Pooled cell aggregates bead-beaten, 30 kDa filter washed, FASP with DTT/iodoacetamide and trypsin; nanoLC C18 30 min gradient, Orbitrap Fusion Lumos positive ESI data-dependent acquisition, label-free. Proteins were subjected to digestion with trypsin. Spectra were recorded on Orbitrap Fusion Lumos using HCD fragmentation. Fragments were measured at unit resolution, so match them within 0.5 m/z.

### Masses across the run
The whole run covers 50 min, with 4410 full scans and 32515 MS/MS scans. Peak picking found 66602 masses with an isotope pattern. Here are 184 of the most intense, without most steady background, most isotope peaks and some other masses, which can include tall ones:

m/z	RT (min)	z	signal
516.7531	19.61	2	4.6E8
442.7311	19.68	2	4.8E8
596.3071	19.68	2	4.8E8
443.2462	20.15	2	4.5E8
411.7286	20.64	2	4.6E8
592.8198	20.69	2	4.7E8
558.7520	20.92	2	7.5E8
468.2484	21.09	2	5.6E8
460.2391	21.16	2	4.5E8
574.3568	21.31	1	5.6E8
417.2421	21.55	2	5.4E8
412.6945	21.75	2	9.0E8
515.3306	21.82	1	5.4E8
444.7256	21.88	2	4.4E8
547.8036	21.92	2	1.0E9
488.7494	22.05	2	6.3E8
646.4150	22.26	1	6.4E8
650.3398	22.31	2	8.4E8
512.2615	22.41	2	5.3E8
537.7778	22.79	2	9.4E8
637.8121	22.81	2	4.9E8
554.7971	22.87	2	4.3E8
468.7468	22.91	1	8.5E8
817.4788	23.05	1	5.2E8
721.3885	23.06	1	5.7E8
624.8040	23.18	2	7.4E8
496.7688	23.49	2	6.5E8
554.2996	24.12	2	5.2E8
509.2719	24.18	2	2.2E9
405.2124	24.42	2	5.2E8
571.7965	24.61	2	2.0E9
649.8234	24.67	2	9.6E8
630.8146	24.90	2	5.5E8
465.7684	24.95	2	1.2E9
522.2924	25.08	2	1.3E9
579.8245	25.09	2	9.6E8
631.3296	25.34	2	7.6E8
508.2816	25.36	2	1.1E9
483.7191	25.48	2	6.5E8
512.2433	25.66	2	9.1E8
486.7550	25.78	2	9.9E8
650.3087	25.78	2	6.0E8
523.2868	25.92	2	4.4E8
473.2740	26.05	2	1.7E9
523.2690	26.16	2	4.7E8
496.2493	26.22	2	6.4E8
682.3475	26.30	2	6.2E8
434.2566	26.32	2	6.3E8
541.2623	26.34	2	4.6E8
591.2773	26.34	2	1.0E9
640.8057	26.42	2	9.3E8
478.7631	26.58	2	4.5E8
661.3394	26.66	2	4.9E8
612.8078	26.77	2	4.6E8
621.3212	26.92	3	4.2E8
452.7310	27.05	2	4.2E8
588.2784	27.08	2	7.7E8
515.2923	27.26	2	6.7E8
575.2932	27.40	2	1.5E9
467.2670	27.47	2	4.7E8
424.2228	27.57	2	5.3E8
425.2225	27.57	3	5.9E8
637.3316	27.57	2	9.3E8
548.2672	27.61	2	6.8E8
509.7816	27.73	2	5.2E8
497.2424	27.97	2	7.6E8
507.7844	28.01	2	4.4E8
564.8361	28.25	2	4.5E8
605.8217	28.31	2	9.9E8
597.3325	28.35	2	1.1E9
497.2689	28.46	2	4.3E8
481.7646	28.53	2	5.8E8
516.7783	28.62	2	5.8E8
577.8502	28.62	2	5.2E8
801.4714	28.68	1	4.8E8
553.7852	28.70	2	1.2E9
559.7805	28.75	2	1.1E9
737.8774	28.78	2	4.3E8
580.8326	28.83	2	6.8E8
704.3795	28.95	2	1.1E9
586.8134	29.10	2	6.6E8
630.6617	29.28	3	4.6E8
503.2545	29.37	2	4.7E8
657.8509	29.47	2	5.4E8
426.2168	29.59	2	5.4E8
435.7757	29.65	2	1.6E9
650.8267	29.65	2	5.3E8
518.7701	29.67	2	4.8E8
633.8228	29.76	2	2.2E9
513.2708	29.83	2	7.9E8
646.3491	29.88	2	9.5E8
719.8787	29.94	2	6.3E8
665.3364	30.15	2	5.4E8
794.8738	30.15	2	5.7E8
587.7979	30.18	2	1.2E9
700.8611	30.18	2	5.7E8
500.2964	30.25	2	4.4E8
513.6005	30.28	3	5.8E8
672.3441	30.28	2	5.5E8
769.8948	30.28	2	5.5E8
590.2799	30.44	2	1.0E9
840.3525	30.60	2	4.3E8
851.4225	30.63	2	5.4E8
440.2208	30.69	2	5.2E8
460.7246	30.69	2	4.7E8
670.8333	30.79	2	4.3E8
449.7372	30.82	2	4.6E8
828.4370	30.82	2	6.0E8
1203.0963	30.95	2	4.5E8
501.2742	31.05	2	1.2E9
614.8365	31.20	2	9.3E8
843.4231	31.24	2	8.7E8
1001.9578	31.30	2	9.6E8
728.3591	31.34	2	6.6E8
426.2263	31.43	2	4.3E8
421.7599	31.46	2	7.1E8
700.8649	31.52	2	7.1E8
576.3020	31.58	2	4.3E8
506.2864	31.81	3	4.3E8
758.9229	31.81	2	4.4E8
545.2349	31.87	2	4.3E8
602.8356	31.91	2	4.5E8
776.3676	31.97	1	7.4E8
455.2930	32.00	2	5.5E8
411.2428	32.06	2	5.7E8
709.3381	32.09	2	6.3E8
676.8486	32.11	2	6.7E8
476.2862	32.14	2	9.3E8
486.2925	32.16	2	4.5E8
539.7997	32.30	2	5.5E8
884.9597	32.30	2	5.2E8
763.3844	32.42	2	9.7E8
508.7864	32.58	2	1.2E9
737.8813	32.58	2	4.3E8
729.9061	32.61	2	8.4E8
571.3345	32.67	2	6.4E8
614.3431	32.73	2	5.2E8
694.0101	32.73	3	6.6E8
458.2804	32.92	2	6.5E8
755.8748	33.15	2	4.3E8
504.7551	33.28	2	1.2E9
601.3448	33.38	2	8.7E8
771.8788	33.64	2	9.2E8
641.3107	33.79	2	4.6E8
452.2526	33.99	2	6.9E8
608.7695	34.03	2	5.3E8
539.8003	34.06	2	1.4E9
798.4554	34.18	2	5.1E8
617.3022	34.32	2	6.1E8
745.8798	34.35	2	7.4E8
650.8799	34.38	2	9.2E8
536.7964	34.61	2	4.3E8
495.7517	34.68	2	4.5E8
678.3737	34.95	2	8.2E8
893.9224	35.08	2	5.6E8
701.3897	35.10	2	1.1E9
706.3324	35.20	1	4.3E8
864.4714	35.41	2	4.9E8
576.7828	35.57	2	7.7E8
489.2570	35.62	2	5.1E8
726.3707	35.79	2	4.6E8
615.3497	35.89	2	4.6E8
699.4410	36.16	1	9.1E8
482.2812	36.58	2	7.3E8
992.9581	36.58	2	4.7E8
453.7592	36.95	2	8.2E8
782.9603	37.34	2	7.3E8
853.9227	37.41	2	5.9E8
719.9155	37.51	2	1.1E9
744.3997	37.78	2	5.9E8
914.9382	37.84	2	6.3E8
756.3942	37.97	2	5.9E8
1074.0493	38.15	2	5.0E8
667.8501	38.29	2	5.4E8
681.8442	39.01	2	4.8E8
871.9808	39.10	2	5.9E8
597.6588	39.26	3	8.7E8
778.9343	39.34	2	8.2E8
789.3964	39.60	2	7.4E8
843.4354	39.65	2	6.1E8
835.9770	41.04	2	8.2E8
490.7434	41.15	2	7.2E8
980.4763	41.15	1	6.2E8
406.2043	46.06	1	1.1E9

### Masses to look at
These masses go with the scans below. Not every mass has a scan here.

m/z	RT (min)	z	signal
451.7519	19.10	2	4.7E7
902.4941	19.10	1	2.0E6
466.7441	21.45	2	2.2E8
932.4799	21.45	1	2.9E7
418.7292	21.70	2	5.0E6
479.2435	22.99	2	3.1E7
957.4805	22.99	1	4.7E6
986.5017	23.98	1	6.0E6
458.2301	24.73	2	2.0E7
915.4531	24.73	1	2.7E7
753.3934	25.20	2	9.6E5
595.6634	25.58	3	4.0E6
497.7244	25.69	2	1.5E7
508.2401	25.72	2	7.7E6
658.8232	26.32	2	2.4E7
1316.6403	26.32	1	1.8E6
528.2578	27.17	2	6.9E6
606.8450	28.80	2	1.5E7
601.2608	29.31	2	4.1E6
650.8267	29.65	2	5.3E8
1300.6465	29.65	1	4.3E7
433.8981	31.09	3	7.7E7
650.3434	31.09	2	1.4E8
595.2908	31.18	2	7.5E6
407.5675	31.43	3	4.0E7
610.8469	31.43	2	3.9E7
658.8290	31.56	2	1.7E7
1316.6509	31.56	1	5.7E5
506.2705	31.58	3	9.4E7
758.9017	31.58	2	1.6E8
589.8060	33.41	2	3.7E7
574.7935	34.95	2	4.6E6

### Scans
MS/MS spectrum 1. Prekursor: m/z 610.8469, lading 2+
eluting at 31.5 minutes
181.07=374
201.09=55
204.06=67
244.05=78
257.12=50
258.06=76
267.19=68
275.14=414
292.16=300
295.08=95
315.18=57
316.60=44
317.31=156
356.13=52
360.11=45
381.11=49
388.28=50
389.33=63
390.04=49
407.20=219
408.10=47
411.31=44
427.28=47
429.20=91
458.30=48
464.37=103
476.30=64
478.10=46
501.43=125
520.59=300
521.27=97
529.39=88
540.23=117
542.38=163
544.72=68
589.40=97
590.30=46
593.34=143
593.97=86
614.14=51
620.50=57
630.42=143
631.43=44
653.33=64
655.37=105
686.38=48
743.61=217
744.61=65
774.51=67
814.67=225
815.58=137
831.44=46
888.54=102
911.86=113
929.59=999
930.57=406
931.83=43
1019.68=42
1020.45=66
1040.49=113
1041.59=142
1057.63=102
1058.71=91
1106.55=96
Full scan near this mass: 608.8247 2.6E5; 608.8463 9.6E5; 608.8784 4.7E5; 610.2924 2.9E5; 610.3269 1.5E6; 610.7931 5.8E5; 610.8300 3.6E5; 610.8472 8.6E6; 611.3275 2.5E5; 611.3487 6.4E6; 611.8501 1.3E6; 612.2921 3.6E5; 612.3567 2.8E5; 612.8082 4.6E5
Fragment annotation: y3 +IKK at 388.28, y4 +L at 501.43, y5 +E at 630.42, y6 +L at 743.61, y7 +A at 814.67, y8 +D at 929.59, y9 +Q at 1057.63, y9^2 at 529.39, b2 +YQ at 292.16, b3 +D at 407.20, b4 +A at 478.10, y9-H2O^2 at 520.59, b3-NH3 at 390.04, y2 or b2-NH3 at 275.14, b3 iso1 at 408.10, y5 iso1 at 631.43, y6 iso1 at 744.61, y7 iso1 at 815.58, y8 iso1 at 930.57
Candidate: YQDALELIKK [0.99]

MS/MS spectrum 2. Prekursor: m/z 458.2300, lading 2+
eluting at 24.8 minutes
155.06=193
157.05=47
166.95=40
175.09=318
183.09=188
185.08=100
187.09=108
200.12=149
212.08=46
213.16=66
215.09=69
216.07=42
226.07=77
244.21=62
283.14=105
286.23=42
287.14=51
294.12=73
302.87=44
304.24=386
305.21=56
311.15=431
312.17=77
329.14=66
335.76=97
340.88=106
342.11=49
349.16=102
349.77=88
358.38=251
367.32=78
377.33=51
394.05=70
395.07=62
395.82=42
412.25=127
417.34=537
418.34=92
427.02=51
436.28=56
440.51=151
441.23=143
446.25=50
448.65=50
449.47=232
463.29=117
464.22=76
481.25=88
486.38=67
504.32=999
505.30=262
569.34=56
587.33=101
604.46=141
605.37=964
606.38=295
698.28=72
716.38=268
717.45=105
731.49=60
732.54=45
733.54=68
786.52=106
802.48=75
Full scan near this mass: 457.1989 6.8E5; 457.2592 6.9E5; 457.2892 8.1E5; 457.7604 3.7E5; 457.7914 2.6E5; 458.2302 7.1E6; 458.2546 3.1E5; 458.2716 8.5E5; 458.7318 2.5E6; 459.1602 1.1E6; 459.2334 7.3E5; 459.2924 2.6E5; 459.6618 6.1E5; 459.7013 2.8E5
Fragment annotation: y1 +R at 175.09, y2 +E at 304.24, y3 +I at 417.34, y4 +S at 504.32, y5 +T at 605.37, y6 +Q at 733.54, y6^2 at 367.32, b2 +(pyro)-QA at 183.09, b3 +Q at 311.15, b4 +T at 412.25, y1-H2O at 157.05, y2-H2O at 286.23, y2-NH3 at 287.14, y4-H2O at 486.38, y5-H2O at 587.33, y6-NH3 at 716.38, y6-H2O^2 at 358.38, b3-NH3 at 294.12, b5-H2O at 481.25, a2 at 155.06, a3 at 283.14, p-H2O^2 at 449.47, y3 iso1 at 418.34, y4 iso1 at 505.30, y5 iso1 at 606.38, y6-NH3 iso1 at 717.45
Candidate: (pyro)-QAQTSIER [0.99]

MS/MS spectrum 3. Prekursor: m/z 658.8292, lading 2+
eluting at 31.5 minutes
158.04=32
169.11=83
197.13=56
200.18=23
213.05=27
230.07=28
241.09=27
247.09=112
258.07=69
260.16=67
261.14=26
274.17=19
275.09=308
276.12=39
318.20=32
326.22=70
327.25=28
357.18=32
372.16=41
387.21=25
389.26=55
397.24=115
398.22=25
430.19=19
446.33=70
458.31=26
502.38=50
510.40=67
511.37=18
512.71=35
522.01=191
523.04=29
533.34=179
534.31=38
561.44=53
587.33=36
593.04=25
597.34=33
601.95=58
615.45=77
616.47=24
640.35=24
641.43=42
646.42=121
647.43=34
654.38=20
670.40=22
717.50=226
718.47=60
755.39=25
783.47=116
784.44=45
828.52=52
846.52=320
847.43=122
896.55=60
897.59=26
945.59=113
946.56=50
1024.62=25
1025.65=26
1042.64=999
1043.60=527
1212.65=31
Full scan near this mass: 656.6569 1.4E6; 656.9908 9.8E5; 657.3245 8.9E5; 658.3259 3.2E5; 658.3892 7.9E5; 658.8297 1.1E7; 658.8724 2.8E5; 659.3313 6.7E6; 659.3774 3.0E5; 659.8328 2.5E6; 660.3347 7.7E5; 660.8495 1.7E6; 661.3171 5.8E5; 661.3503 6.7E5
Fragment annotation: y2 +IK at 260.16, y3 +E at 389.26, y4 +G at 446.33, y5 +S at 533.34, y6 +I at 646.42, y7 +A at 717.50, y8 +E at 846.52, y9 +V at 945.59, y10 +P at 1042.64, y10^2 at 522.01, y11^2 +C(cam) at 601.95, b2 +NC(cam) at 275.09, b3 +P at 372.16, b7 at 784.44, y8-H2O at 828.52, y10-H2O at 1024.62, y10-NH3 at 1025.65, b2-NH3 at 258.07, b6-NH3 at 654.38, a2 at 247.09, y5 iso1 at 534.31, y6 iso1 at 647.43, y7 iso1 at 718.47, y8 iso1 at 847.43, y9 iso1 at 946.56, y10 iso1 at 1043.60
Candidate: NC(cam)PVEAISGEIK [0.99]

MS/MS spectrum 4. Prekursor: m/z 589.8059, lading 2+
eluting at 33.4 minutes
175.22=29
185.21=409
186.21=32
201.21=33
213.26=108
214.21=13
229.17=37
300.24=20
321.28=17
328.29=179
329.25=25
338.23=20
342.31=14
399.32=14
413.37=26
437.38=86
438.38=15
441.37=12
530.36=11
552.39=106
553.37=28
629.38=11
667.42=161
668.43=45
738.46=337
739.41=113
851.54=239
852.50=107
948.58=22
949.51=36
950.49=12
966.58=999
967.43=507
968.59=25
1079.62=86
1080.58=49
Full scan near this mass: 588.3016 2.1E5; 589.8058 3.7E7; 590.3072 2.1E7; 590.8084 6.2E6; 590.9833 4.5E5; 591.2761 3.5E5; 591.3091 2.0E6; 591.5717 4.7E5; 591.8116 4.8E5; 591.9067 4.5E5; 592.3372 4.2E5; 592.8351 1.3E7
Fragment annotation: y1 +R at 175.22, y2 +Y at 338.23, y3 +V at 437.38, y4 +D at 552.39, y5 +D at 667.42, y6 +A at 738.46, y7 +L at 851.54, y8 +D at 966.58, y9 +I at 1079.62, b2 +VI at 213.26, b3 +D at 328.29, b4 +L at 441.37, y2-NH3 at 321.28, y8-H2O at 948.58, y8-NH3 at 949.51, a2 at 185.21, a3 at 300.24, a4 at 413.37, y3 iso1 at 438.38, y4 iso1 at 553.37, y5 iso1 at 668.43, y6 iso1 at 739.41, y7 iso1 at 852.50, y8-NH3 iso1 at 950.49, y8 iso1 at 967.43, y9 iso1 at 1080.58
Candidate: VIDLADDVYR [0.99]

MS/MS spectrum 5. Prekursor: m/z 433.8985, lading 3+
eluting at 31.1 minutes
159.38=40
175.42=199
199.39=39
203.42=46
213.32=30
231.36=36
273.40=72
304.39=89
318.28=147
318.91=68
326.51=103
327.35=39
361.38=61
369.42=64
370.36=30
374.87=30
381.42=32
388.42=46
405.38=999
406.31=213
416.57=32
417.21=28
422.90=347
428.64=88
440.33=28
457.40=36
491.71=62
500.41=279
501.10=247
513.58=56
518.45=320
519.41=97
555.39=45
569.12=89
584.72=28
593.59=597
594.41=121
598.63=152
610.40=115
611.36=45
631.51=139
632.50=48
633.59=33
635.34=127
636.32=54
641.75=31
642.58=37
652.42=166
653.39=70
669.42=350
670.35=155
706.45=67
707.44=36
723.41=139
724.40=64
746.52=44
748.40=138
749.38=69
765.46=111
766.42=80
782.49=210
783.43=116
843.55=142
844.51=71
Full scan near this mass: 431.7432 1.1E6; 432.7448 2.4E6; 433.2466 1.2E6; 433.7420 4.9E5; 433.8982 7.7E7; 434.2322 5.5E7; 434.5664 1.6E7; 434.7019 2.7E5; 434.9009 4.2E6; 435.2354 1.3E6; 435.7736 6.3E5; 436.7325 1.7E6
Fragment annotation: y2 +ER at 304.39, y3 +T at 405.38, y4 +I at 518.45, y5 +L at 631.51, y6 +D at 746.52, y7 +P at 843.55, y9^2 +WR at 593.59, b3 +NWR at 457.40, b5 +PD at 669.42, b6 +L at 782.49, b3-NH3 at 440.33, b5-NH3 at 652.42, b5-H2O^2 at 326.51, b6-NH3 at 765.46, y8^2 or y4-H2O at 500.41, y3 iso1 at 406.31, y4 iso1 at 519.41, y5 iso1 at 632.50, b5-NH3 iso1 at 653.39, b5 iso1 at 670.35, b6 iso1 at 783.43, y7 iso1 at 844.51
Candidate: NWRPDLITER [0.99]

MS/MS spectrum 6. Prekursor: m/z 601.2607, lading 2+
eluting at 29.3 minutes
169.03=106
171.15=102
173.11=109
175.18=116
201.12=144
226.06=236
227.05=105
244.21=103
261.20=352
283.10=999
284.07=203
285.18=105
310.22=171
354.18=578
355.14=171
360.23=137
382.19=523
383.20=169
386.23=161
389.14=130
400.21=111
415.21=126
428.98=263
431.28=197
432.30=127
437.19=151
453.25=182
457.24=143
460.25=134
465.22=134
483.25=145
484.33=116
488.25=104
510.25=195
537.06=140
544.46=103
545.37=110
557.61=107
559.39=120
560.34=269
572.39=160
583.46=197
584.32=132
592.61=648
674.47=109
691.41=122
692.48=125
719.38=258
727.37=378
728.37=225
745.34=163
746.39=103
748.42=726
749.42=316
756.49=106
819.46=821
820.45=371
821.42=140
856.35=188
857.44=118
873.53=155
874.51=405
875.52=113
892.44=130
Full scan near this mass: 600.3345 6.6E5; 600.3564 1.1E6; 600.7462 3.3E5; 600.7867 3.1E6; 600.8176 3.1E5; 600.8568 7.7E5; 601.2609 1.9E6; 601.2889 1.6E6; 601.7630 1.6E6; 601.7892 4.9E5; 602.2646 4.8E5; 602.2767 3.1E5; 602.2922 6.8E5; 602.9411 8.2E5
Fragment annotation: y2 +YK at 310.22, y3 +F at 457.24, y4 +D at 572.39, y5 +F at 719.38, y5^2 at 360.23, y6 +H at 856.35, b4 at 483.25, b6 +FD at 745.34, b7 +F at 892.44, b4-H2O at 465.22, b6-H2O at 727.37, p-H2O^2 at 592.61, b6-H2O iso1 at 728.37, b6 iso1 at 746.39, y6 iso1 at 857.44
Candidate: ESEHFDFYK [0.99]

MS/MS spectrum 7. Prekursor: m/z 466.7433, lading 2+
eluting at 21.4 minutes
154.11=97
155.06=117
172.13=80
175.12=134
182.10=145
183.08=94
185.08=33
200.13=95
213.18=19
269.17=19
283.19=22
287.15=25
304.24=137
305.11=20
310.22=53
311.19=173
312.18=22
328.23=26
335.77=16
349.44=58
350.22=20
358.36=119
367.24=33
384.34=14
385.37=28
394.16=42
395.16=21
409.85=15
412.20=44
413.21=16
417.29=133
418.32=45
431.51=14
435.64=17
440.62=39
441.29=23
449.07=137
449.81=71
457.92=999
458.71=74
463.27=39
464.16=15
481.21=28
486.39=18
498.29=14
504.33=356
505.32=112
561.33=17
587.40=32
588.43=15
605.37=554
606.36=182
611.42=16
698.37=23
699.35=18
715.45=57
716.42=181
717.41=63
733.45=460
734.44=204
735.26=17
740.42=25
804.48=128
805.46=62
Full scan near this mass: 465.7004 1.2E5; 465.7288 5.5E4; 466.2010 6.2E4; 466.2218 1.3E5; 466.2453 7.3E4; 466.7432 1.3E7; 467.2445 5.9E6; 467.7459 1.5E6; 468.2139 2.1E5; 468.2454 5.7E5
Compared with scan 2, the neutral mass is about 17.03 Da heavier. The peaks in common include that scan's y1, y2, y3, y4, y5, y6 and y6^2. Shifted by that mass: that scan's b2 to 200.13, b3 to 328.23.
Fragment annotation: y1 +R at 175.12, y2 +E at 304.24, y3 +I at 417.29, y4 +S at 504.33, y5 +T at 605.37, y6 +Q at 733.45, y6^2 at 367.24, y7 +A at 804.48, b2 +QA at 200.13, b3 +Q at 328.23, y2-NH3 at 287.15, y5-H2O at 587.40, y6-H2O at 715.45, y6-NH3 at 716.42, y6-H2O^2 at 358.36, b2-H2O at 182.10, b3-H2O at 310.22, b3-NH3 at 311.19, b4-NH3 at 412.20, b7-H2O at 740.42, a2 at 172.13, p-H2O^2 at 457.92, b4-NH3 iso1 at 413.21, y3 iso1 at 418.32, y4 iso1 at 505.32, y5 iso1 at 606.36, y6-NH3 iso1 at 717.41, y6 iso1 at 734.44, y7 iso1 at 805.46
Candidate: QAQTSIER [0.99]

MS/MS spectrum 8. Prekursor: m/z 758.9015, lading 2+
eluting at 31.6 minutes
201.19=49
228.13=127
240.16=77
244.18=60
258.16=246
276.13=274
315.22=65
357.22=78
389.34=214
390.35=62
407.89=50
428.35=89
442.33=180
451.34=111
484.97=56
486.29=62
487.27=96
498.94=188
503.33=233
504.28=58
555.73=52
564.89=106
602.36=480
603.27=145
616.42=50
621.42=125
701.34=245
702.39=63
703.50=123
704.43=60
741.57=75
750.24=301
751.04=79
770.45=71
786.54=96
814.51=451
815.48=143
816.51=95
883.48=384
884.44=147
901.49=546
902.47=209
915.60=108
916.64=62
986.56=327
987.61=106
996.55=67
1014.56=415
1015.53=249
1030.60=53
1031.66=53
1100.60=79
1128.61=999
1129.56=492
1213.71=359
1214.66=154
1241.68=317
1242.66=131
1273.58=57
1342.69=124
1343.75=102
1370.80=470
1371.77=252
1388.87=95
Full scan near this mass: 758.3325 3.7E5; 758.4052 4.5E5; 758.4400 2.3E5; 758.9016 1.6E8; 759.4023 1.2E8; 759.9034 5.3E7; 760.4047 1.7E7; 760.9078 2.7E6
Fragment annotation: y2 +EK at 276.13, y3 +L at 389.34, y4 +N at 503.33, y5 +I at 616.42, y6 +S at 703.50, y7 +L at 816.51, y8 +V at 915.60, y9 +D at 1030.60, y11 +NE at 1273.58, b2 +SR at 244.18, b4 +NE at 487.27, b5 +D at 602.36, b6 +V at 701.34, b7 +L at 814.51, b7^2 at 407.89, b8 +S at 901.49, b8^2 at 451.34, b9 +I at 1014.56, b10 +N at 1128.61, b10^2 at 564.89, b11 +L at 1241.68, b11^2 at 621.42, b12 +E at 1370.80, y2-H2O at 258.16, y4-NH3 at 486.29, b8-H2O at 883.48, b9-H2O at 996.55, a10 at 1100.60, p-H2O^2 at 750.24, y3 iso1 at 390.35, y4 iso1 at 504.28, b5 iso1 at 603.27, b6 iso1 at 702.39, y6 iso1 at 704.43, b7 iso1 at 815.48, b8 iso1 at 902.47, y8 iso1 at 916.64, b9 iso1 at 1015.53, b10 iso1 at 1129.56, b11 iso1 at 1242.66, b12 iso1 at 1371.77
Candidate: SRNEDVLSINLEK [0.99]

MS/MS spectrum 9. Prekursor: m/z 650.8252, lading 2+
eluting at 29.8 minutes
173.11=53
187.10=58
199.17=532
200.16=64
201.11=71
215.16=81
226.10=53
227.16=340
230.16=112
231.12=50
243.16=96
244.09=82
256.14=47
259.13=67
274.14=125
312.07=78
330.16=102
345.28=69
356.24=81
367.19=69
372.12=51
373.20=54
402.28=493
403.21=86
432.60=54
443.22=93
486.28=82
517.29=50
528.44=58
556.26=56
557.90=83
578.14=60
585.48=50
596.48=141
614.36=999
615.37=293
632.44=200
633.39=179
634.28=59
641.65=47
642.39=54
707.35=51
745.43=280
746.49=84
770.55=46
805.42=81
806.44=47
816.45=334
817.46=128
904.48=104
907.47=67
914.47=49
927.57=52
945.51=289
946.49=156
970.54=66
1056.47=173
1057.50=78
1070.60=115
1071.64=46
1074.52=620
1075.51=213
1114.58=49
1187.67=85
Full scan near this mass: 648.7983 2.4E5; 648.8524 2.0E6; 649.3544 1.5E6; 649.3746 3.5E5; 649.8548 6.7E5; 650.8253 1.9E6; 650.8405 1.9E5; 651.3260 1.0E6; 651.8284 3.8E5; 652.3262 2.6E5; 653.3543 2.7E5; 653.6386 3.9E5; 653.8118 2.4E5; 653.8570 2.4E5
Fragment annotation: y3 +PTK at 345.28, y4 +G at 402.28, y5 +D at 517.29, y6 +P at 614.36, y7 +M at 745.43, y7^2 at 373.20, y8 +A at 816.45, y9 +E at 945.51, y10 +E at 1074.52, y11 +L at 1187.67, b2 +LL at 227.16, b3 +E at 356.24, b5 +EA at 556.26, y2-H2O at 230.16, y9-H2O at 927.57, y10-H2O at 1056.47, a2 at 199.17, a5 at 528.44, y4 iso1 at 403.21, y6 iso1 at 615.37, y7 iso1 at 746.49, y8 iso1 at 817.46, y9 iso1 at 946.49, y10 iso1 at 1075.51
Candidate: LLEEAMPDGPTK [0.99]

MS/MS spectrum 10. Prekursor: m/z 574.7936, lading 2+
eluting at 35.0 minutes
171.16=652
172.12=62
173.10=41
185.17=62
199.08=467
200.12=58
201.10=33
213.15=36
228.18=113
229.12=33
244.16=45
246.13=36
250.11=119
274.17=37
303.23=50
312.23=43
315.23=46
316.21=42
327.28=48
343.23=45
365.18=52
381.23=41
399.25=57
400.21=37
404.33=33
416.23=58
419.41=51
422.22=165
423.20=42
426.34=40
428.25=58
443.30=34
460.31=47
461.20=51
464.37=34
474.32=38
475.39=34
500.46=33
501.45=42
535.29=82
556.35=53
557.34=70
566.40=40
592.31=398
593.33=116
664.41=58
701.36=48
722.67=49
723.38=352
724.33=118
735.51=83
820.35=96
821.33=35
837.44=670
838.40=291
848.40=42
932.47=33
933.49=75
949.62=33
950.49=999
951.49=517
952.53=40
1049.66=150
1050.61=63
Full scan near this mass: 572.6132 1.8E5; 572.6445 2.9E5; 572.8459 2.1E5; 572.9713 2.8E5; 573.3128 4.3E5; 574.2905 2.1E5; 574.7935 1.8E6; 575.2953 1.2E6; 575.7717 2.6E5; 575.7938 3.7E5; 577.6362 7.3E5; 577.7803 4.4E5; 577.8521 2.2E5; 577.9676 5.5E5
Fragment annotation: y2 +CK at 250.11, y3 +D at 365.18, y4 +G at 422.22, y5 +L at 535.29, y6 +G at 592.31, y7 +M at 723.38, y8 +N at 837.44, y9 +I at 950.49, y10 +V at 1049.66, b2 +VV at 199.08, b3 +I at 312.23, b4 +N at 426.34, b5 +M at 557.34, y8-NH3 at 820.35, y9-H2O at 932.47, y9-NH3 at 933.49, a2 at 171.16, y4 iso1 at 423.20, y6 iso1 at 593.33, y7 iso1 at 724.33, y8-NH3 iso1 at 821.33, y8 iso1 at 838.40, y9 iso1 at 951.49, y10 iso1 at 1050.61
Candidate: VVINMGLGDCK [0.99]

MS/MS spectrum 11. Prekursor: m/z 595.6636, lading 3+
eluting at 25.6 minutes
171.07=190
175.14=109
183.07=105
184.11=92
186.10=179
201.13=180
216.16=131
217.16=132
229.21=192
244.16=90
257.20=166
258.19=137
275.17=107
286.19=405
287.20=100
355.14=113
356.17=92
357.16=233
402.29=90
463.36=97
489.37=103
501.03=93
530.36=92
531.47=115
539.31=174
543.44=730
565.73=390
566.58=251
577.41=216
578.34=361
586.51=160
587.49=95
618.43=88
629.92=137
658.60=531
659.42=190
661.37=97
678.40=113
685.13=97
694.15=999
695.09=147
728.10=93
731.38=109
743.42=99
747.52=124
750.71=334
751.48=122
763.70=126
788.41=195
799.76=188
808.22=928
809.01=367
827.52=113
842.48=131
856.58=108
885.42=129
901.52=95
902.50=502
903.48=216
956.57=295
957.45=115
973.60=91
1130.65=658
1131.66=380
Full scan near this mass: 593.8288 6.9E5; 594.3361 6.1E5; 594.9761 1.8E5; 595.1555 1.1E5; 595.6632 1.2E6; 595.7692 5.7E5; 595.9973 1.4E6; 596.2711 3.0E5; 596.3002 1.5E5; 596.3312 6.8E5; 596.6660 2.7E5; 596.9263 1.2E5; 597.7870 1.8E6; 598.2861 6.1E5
Fragment annotation: y2 +QK at 275.17, y4 +TI at 489.37, y5 +E at 618.43, y6 +E at 747.52, y10 at 1130.65, y10^2 at 565.73, y11^2 +K at 629.92, y12^2 +G at 658.60, y13^2 +A at 694.15, y14^2 +L at 750.71, y15^2 +D at 808.22, y15^3 at 539.31, b2 +GI at 171.07, b3 +D at 286.19, y2-H2O at 257.20, y10 iso1 at 1131.66
Candidate: GIDLAGKPASKEETIQK [0.99]

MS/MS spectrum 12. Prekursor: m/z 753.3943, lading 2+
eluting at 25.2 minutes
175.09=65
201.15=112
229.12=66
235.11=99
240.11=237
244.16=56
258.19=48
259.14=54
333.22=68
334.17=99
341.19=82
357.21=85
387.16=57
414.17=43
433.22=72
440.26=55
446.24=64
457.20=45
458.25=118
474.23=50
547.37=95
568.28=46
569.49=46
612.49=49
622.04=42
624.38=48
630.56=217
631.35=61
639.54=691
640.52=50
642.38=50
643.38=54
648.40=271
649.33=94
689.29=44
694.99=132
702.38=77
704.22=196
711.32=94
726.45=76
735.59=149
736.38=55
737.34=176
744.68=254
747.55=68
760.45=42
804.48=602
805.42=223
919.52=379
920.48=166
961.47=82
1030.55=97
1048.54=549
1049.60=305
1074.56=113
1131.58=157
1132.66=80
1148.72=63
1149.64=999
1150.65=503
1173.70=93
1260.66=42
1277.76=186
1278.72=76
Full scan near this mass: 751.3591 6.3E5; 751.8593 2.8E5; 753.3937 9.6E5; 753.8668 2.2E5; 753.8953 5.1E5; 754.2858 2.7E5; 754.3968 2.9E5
Fragment annotation: y1 +R at 175.09, y3 +SA at 333.22, y4 +L at 446.24, y5 +T at 547.37, y6 +T at 648.40, y7 +V at 747.55, y8 +G at 804.48, y9 +D at 919.52, y10 +E at 1048.54, y11 +T at 1149.64, y12 +K at 1277.76, y12^2 at 639.54, y13^2 +E at 704.22, b3 +VEK at 357.21, b4 +T at 458.25, b6 +ED at 702.38, b11 at 1173.70, y10-H2O at 1030.55, y11-H2O at 1131.58, y13-H2O^2 at 694.99, b4-H2O at 440.26, a2 at 201.15, p-H2O^2 at 744.68, y6 iso1 at 649.33, y8 iso1 at 805.42, y9 iso1 at 920.48, y10 iso1 at 1049.60, y11-H2O iso1 at 1132.66, y11 iso1 at 1150.65, y12 iso1 at 1278.72
Candidate: VEKTEDGVTTLSAR [0.99]

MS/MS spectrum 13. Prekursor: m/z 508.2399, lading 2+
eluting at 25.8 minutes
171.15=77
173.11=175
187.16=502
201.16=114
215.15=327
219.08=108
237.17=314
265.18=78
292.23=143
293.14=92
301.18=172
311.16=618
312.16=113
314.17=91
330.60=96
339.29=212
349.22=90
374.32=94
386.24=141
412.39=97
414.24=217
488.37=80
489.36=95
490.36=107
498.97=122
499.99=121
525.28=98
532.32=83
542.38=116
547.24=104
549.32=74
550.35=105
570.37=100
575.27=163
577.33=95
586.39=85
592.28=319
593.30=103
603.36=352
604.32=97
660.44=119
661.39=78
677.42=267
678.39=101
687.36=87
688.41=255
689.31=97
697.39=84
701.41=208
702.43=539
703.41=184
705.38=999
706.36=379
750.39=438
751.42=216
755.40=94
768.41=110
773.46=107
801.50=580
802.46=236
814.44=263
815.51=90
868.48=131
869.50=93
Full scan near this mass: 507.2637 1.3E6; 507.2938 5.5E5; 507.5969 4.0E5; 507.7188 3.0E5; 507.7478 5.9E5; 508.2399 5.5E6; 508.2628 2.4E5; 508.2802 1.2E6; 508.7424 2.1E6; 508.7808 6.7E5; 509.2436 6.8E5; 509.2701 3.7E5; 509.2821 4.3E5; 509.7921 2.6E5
Fragment annotation: y2 +YE at 311.16, b2 +YK at 292.23, b3 +G at 349.22, b5 +EN at 592.28, b6 +I at 705.38, b7 +Y at 868.48, b5-NH3 at 575.27, b6-H2O at 687.36, b6-NH3 at 688.41, b5 iso1 at 593.30, b6-NH3 iso1 at 689.31, b6 iso1 at 706.36, b7 iso1 at 869.50
Candidate: YKGENIYE [0.95]

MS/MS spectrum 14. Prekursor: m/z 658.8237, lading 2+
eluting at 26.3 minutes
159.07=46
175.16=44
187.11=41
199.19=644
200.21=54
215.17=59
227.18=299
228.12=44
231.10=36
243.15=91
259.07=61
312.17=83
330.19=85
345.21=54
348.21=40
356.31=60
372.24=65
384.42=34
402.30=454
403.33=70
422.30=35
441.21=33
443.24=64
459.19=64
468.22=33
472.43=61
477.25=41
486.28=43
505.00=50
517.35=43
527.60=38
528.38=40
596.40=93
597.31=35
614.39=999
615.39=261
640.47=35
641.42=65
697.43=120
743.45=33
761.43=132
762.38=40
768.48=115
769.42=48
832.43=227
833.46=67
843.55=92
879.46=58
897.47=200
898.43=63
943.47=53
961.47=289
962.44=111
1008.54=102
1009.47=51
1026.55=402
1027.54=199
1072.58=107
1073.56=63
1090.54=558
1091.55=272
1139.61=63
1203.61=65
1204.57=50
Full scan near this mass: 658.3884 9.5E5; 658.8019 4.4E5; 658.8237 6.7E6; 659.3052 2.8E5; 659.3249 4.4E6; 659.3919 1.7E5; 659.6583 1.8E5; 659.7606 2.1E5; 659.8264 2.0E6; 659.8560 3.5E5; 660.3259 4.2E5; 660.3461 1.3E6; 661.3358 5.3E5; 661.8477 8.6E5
Against scan 9, this peptide measures about 16.00 Da heavier. Shared peaks include that scan's b2, b3, y3, y4, y5 and y6. Shifted by that mass: scan 9's y7 to 761.43, y8 to 832.43, y9 to 961.47, y10 to 1090.54, y11 to 1203.61.
Fragment annotation: y3 +PTK at 345.21, y4 +G at 402.30, y5 +D at 517.35, y6 +P at 614.39, y7 +M(ox) at 761.43, y8 +A at 832.43, y9 +E at 961.47, y10 +E at 1090.54, y11 +L at 1203.61, b2 +LL at 227.18, b3 +E at 356.31, y2-NH3 at 231.10, y6-H2O at 596.40, y7-H2O at 743.45, y9-H2O at 943.47, y10-H2O at 1072.58, b8-H2O at 897.47, a2 at 199.19, a5 at 528.38, y4 iso1 at 403.33, y6 iso1 at 615.39, y7 iso1 at 762.38, y8 iso1 at 833.46, b8-H2O iso1 at 898.43, y9 iso1 at 962.44, y10 iso1 at 1091.55, y11 iso1 at 1204.57
Candidate: LLEEAM(ox)PDGPTK [0.99]

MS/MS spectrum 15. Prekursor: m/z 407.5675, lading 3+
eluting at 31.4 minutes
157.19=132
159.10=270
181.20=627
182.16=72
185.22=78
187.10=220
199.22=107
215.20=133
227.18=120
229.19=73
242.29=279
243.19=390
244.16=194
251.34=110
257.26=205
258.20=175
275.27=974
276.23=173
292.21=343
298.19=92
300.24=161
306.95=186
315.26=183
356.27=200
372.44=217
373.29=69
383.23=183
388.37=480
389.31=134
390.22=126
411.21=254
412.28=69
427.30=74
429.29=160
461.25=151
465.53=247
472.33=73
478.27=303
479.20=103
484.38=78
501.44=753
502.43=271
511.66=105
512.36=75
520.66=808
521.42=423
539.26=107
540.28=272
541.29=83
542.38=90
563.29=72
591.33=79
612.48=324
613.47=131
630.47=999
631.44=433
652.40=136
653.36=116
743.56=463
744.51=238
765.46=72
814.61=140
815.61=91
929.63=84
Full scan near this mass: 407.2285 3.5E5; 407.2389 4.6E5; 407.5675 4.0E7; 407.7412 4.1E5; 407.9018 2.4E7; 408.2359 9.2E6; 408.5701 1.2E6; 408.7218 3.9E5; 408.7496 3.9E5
Same neutral mass as scan 1, in a different charge state and at about the same time. Recurring here: scan 1's b2, b4, y3, y4, y5, y6, y7 and y8.
Fragment annotation: y2 +KK at 275.27, y3 +I at 388.37, y4 +L at 501.44, y4^2 at 251.34, y5 +E at 630.47, y6 +L at 743.56, y6^2 at 372.44, y7 +A at 814.61, y8 +D at 929.63, y8^2 at 465.53, b2 +YQ at 292.21, b4 +DA at 478.27, b5 +L at 591.33, y2-H2O at 257.26, y4-NH3 at 484.38, y5-H2O^2 at 306.95, b4-NH3 at 461.25, y3 iso1 at 389.31, b4 iso1 at 479.20, y4 iso1 at 502.43, y5 iso1 at 631.44, y6 iso1 at 744.51, y7 iso1 at 815.61
Candidate: YQDALELIKK [0.99]

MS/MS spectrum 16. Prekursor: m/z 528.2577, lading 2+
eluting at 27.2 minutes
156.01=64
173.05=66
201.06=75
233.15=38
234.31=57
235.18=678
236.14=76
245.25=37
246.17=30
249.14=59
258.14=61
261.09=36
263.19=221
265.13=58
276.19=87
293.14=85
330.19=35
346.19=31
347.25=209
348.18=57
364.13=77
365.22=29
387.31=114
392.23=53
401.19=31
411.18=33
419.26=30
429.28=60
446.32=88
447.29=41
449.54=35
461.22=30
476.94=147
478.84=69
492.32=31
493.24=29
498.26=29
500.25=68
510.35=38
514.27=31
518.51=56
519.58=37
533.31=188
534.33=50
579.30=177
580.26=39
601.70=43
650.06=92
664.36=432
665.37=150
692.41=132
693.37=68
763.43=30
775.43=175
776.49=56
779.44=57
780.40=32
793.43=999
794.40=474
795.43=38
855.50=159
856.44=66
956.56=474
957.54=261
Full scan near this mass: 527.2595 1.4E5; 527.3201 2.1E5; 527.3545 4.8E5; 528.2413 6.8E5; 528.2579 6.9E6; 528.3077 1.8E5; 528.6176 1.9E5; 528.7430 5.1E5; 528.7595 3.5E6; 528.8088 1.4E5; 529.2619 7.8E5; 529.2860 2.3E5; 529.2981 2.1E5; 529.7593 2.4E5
Fragment annotation: y2 +EK at 276.19, y3 +A at 347.25, y4 +V at 446.32, y5 +S at 533.31, y6 +M at 664.36, y7 +E at 793.43, y8 +Y at 956.56, b2 +VY at 263.19, b3 +E at 392.23, y3-NH3 at 330.19, y4-NH3 at 429.28, y7-H2O at 775.43, b2-H2O at 245.25, a2 at 235.18, y5 iso1 at 534.33, y6 iso1 at 665.37, y7 iso1 at 794.40, y8 iso1 at 957.54
Candidate: VYEMSVAEK [0.99]

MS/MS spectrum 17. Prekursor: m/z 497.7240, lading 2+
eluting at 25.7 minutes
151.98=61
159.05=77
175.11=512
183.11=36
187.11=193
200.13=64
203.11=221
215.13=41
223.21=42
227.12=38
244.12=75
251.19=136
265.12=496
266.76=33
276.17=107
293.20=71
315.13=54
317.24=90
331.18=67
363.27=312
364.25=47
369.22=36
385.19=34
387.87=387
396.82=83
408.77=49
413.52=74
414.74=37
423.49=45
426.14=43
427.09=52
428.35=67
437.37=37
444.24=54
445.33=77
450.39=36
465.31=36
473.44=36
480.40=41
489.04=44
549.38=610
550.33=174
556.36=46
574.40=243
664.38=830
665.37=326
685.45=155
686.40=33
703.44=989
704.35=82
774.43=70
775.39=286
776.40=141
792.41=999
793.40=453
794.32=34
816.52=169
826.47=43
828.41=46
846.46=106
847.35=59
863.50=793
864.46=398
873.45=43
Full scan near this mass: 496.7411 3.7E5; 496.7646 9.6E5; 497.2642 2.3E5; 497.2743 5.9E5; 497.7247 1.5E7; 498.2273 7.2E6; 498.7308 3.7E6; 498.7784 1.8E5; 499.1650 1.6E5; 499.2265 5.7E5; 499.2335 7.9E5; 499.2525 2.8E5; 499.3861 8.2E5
Fragment annotation: y2 +TR at 276.17, y3 +S at 363.27, y4 +W at 549.38, y5 +D at 664.38, y6 +Q at 792.41, y6^2 at 396.82, y7 +A at 863.50, b2 +MA at 203.11, b3 +Q at 331.18, y6-H2O at 774.43, y6-NH3 at 775.39, y7-NH3 at 846.46, a2 or y1 at 175.11, immonium W at 159.05, y3 iso1 at 364.25, y4 iso1 at 550.33, y5 iso1 at 665.37, y6-NH3 iso1 at 776.40, y6 iso1 at 793.40, y7-NH3 iso1 at 847.35, y7 iso1 at 864.46
Candidate: MAQDWSTR [0.99]

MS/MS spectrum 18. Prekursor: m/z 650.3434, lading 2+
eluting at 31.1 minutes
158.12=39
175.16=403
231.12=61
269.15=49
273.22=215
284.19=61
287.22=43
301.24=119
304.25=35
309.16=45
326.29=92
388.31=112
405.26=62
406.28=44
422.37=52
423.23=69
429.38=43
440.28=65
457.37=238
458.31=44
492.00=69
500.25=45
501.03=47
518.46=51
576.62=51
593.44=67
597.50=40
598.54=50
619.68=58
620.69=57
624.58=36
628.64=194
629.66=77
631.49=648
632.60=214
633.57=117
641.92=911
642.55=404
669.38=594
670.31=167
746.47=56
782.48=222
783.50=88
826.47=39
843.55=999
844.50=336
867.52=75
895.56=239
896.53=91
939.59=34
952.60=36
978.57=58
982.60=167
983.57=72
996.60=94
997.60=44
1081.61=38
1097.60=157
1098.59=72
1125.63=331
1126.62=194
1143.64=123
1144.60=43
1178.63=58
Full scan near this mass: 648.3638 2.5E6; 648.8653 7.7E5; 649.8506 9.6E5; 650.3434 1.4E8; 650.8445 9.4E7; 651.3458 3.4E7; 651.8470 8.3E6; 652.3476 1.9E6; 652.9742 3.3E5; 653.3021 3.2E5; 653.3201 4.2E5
The same neutral mass as scan 5, in a different charge state and at about the same time. The peaks in common include that scan's b6, y2, y3, y4, y5, y6, y7 and y9^2.
Fragment annotation: y1 +R at 175.16, y2 +E at 304.25, y3 +T at 405.26, y4 +I at 518.46, y5 +L at 631.49, y6 +D at 746.47, y7 +P at 843.55, y7^2 at 422.37, y9^2 +WR at 593.44, b2 +NW at 301.24, b3 +R at 457.37, b5 +PD at 669.38, b6 +L at 782.48, b7 +I at 895.56, b8 +T at 996.60, b9 +E at 1125.63, y1-NH3 at 158.12, y2-NH3 at 287.22, y3-NH3 at 388.31, y7-NH3 at 826.47, y8-NH3 at 982.60, b2-NH3 at 284.19, b3-NH3 at 440.28, b8-H2O at 978.57, a2 at 273.22, a3 at 429.38, a7 at 867.52, a9 at 1097.60, b3 iso1 at 458.31, y5 iso1 at 632.60, b5 iso1 at 670.31, b6 iso1 at 783.50, y7 iso1 at 844.50, b7 iso1 at 896.53, y8-NH3 iso1 at 983.57, b8 iso1 at 997.60, b9 iso1 at 1126.62
Candidate: NWRPDLITER [0.99]

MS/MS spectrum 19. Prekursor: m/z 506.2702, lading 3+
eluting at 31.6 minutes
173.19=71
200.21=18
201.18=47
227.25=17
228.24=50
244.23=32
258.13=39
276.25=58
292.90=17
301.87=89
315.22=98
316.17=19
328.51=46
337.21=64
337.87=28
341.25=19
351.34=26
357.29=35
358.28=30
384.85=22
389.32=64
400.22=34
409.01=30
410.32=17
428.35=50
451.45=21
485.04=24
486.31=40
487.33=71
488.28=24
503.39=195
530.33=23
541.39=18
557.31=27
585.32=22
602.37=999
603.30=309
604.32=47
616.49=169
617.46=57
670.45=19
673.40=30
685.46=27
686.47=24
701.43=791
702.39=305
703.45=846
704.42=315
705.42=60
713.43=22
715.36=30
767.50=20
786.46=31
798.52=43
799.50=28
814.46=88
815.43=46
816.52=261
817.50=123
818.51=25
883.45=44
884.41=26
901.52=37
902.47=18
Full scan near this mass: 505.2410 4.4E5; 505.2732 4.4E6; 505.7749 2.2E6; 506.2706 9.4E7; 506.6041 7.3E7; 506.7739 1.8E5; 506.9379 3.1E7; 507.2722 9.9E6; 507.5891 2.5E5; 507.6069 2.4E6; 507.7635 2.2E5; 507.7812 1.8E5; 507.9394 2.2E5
The same neutral mass as scan 8, at another charge and at about the same time. Recurring here: scan 8's b8, b8^2, y2, y3, y4, y5, y6 and y7.
Fragment annotation: y2 +EK at 276.25, y3 +L at 389.32, y4 +N at 503.39, y5 +I at 616.49, y6 +S at 703.45, y7 +L at 816.52, y7^2 at 409.01, b2 +SR at 244.23, b4 +NE at 487.33, b5 +D at 602.37, b5^2 at 301.87, b6 +V at 701.43, b6^2 at 351.34, b7 +L at 814.46, b8 +S at 901.52, b8^2 at 451.45, y4-NH3 at 486.31, y7-H2O at 798.52, b5-NH3 at 585.32, b4 iso1 at 488.28, b5 iso1 at 603.30, y5 iso1 at 617.46, b6 iso1 at 702.39, y6 iso1 at 704.42, b7 iso1 at 815.43, y7 iso1 at 817.50, b8 iso1 at 902.47
Candidate: SRNEDVLSINLEK [0.99]

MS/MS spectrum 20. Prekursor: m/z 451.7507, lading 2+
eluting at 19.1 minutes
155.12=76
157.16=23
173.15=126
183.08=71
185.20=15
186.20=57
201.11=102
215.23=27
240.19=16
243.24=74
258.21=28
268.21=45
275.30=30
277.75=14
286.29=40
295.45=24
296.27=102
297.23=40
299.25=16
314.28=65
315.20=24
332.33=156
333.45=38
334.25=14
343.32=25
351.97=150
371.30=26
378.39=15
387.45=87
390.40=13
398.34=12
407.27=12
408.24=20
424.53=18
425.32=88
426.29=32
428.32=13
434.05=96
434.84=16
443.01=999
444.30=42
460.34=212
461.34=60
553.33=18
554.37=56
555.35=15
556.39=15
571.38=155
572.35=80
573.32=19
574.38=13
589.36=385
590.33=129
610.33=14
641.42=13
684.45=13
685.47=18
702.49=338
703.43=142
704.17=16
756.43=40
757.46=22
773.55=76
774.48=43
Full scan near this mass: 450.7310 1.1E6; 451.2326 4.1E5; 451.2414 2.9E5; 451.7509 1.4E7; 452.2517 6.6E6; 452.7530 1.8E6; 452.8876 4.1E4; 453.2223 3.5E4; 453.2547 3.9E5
Fragment annotation: y2 +KK at 275.30, y3 +G at 332.33, y4 +Q at 460.34, y5 +E at 589.36, y6 +L at 702.49, y6^2 at 351.97, y7 +A at 773.55, y7^2 at 387.45, b2 +EA at 201.11, b5 +LEQ at 571.38, b7 +GK at 756.43, y2-NH3 at 258.21, b2-H2O at 183.08, b3-H2O at 296.27, b4-H2O at 425.32, b5-NH3 at 554.37, a2 at 173.15, a3 at 286.29, p-H2O^2 at 443.01, b4-H2O iso1 at 426.29, y4 iso1 at 461.34, b5-NH3 iso1 at 555.35, y5 iso1 at 590.33, y6 iso1 at 703.43, b7 iso1 at 757.46, y7 iso1 at 774.48
Candidate: EALEQGKK [0.99]

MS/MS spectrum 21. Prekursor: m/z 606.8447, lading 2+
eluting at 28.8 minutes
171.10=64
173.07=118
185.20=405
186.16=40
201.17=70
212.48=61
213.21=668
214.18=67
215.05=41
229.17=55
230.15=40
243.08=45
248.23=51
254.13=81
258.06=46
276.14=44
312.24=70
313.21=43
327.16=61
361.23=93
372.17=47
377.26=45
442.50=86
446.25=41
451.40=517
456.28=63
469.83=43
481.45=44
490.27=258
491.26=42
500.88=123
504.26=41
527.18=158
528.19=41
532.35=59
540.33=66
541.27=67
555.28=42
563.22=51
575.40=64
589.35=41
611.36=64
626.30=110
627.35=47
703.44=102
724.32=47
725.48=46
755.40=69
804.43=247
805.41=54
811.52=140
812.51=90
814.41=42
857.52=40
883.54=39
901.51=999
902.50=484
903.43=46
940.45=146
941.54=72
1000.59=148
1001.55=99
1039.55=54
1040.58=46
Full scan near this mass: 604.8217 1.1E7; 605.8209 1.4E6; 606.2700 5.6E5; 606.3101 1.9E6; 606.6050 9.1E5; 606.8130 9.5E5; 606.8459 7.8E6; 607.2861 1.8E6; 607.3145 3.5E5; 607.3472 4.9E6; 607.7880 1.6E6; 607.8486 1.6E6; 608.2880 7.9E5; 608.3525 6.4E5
Fragment annotation: y2 +EK at 276.14, y4 +AV at 446.25, y5 +E at 575.40, y6 +Q at 703.44, y7 +T at 804.43, y8 +P at 901.51, y8^2 at 451.40, y9 +V at 1000.59, y9^2 at 500.88, b2 +VL at 213.21, b3 +V at 312.24, y8-H2O at 883.54, y8-H2O^2 at 442.50, a2 at 185.20, y7 iso1 at 805.41, y8 iso1 at 902.50, y9 iso1 at 1001.55
Candidate: VLVPTQEAVEK [0.99]

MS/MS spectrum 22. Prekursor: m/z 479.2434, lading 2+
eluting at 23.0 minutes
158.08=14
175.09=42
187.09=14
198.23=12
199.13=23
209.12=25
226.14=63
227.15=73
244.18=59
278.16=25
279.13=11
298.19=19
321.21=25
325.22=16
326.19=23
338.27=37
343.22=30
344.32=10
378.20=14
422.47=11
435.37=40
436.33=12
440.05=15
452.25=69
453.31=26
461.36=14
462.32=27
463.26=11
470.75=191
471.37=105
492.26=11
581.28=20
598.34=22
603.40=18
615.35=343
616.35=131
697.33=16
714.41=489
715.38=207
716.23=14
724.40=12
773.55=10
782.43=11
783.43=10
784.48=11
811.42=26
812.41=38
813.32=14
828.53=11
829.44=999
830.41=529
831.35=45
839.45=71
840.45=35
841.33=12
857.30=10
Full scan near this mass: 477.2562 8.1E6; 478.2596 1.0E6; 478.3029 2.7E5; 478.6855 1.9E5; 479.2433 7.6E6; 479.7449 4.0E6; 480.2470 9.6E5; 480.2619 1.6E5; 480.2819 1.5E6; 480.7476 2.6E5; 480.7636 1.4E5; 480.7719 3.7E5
Fragment annotation: y1 +R at 175.09, y2 +Y at 338.27, y3 +N at 452.25, y4 +Y at 615.35, y5 +V at 714.41, y6 +D at 829.44, b2 +KD at 244.18, b3 +V at 343.22, y2-NH3 at 321.21, y4-NH3 at 598.34, y6-H2O at 811.42, y6-NH3 at 812.41, b2-H2O at 226.14, b2-NH3 at 227.15, b3-NH3 at 326.19, y3 iso1 at 453.31, y4 iso1 at 616.35, y5 iso1 at 715.38, y6-NH3 iso1 at 813.32, y6 iso1 at 830.41
Candidate: KDVYNYR [0.99]

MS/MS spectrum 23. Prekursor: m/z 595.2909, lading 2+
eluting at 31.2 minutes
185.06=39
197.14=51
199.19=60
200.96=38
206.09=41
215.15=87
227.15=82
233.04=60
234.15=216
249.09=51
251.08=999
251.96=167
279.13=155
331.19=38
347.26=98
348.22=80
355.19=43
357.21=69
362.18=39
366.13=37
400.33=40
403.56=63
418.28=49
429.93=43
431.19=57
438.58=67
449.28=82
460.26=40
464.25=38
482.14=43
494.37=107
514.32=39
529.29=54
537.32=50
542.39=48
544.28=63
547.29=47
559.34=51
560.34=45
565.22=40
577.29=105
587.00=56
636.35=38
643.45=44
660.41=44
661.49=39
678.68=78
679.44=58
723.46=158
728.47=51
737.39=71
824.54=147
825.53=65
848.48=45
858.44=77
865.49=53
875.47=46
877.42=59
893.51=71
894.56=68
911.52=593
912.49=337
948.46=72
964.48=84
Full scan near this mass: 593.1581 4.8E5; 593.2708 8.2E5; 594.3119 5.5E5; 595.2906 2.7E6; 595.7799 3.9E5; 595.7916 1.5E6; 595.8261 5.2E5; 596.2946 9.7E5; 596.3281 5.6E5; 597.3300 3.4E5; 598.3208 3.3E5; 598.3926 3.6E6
Fragment annotation: y2 +SK at 234.15, y3 +L at 347.26, y4 +F at 494.37, y6 +QT at 723.46, y7 +T at 824.54, y8 +S at 911.52, b2 +DY at 279.13, b3 +S at 366.13, y8-H2O at 893.51, b4-H2O at 449.28, b5-H2O at 577.29, a2 at 251.08, y7 iso1 at 825.53, y8 iso1 at 912.49
Candidate: DYSTQTFLSK [0.95]

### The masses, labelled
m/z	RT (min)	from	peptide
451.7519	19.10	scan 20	EALEQGKK
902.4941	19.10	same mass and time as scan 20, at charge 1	EALEQGKK
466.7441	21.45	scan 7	QAQTSIER
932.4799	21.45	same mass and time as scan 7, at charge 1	QAQTSIER
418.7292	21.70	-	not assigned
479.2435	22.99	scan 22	KDVYNYR
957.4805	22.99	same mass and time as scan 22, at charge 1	KDVYNYR
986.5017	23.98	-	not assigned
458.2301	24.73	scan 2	(pyro)-QAQTSIER
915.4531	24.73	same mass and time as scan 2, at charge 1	(pyro)-QAQTSIER
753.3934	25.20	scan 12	VEKTEDGVTTLSAR
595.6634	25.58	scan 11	GIDLAGKPASKEETIQK
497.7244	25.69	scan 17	MAQDWSTR
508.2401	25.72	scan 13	YKGENIYE
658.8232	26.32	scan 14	LLEEAM(ox)PDGPTK
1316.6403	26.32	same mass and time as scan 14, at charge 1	LLEEAM(ox)PDGPTK
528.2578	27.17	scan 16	VYEMSVAEK
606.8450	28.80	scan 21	VLVPTQEAVEK
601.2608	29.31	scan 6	ESEHFDFYK
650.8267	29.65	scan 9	LLEEAMPDGPTK
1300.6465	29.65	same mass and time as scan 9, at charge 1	LLEEAMPDGPTK
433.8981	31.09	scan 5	NWRPDLITER
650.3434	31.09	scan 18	NWRPDLITER
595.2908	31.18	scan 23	DYSTQTFLSK
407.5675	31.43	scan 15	YQDALELIKK
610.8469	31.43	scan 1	YQDALELIKK
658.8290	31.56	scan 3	NC(cam)PVEAISGEIK
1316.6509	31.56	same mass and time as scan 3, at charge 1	NC(cam)PVEAISGEIK
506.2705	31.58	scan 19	SRNEDVLSINLEK
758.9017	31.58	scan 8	SRNEDVLSINLEK
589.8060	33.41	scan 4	VIDLADDVYR
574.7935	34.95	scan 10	VVINMGLGDCK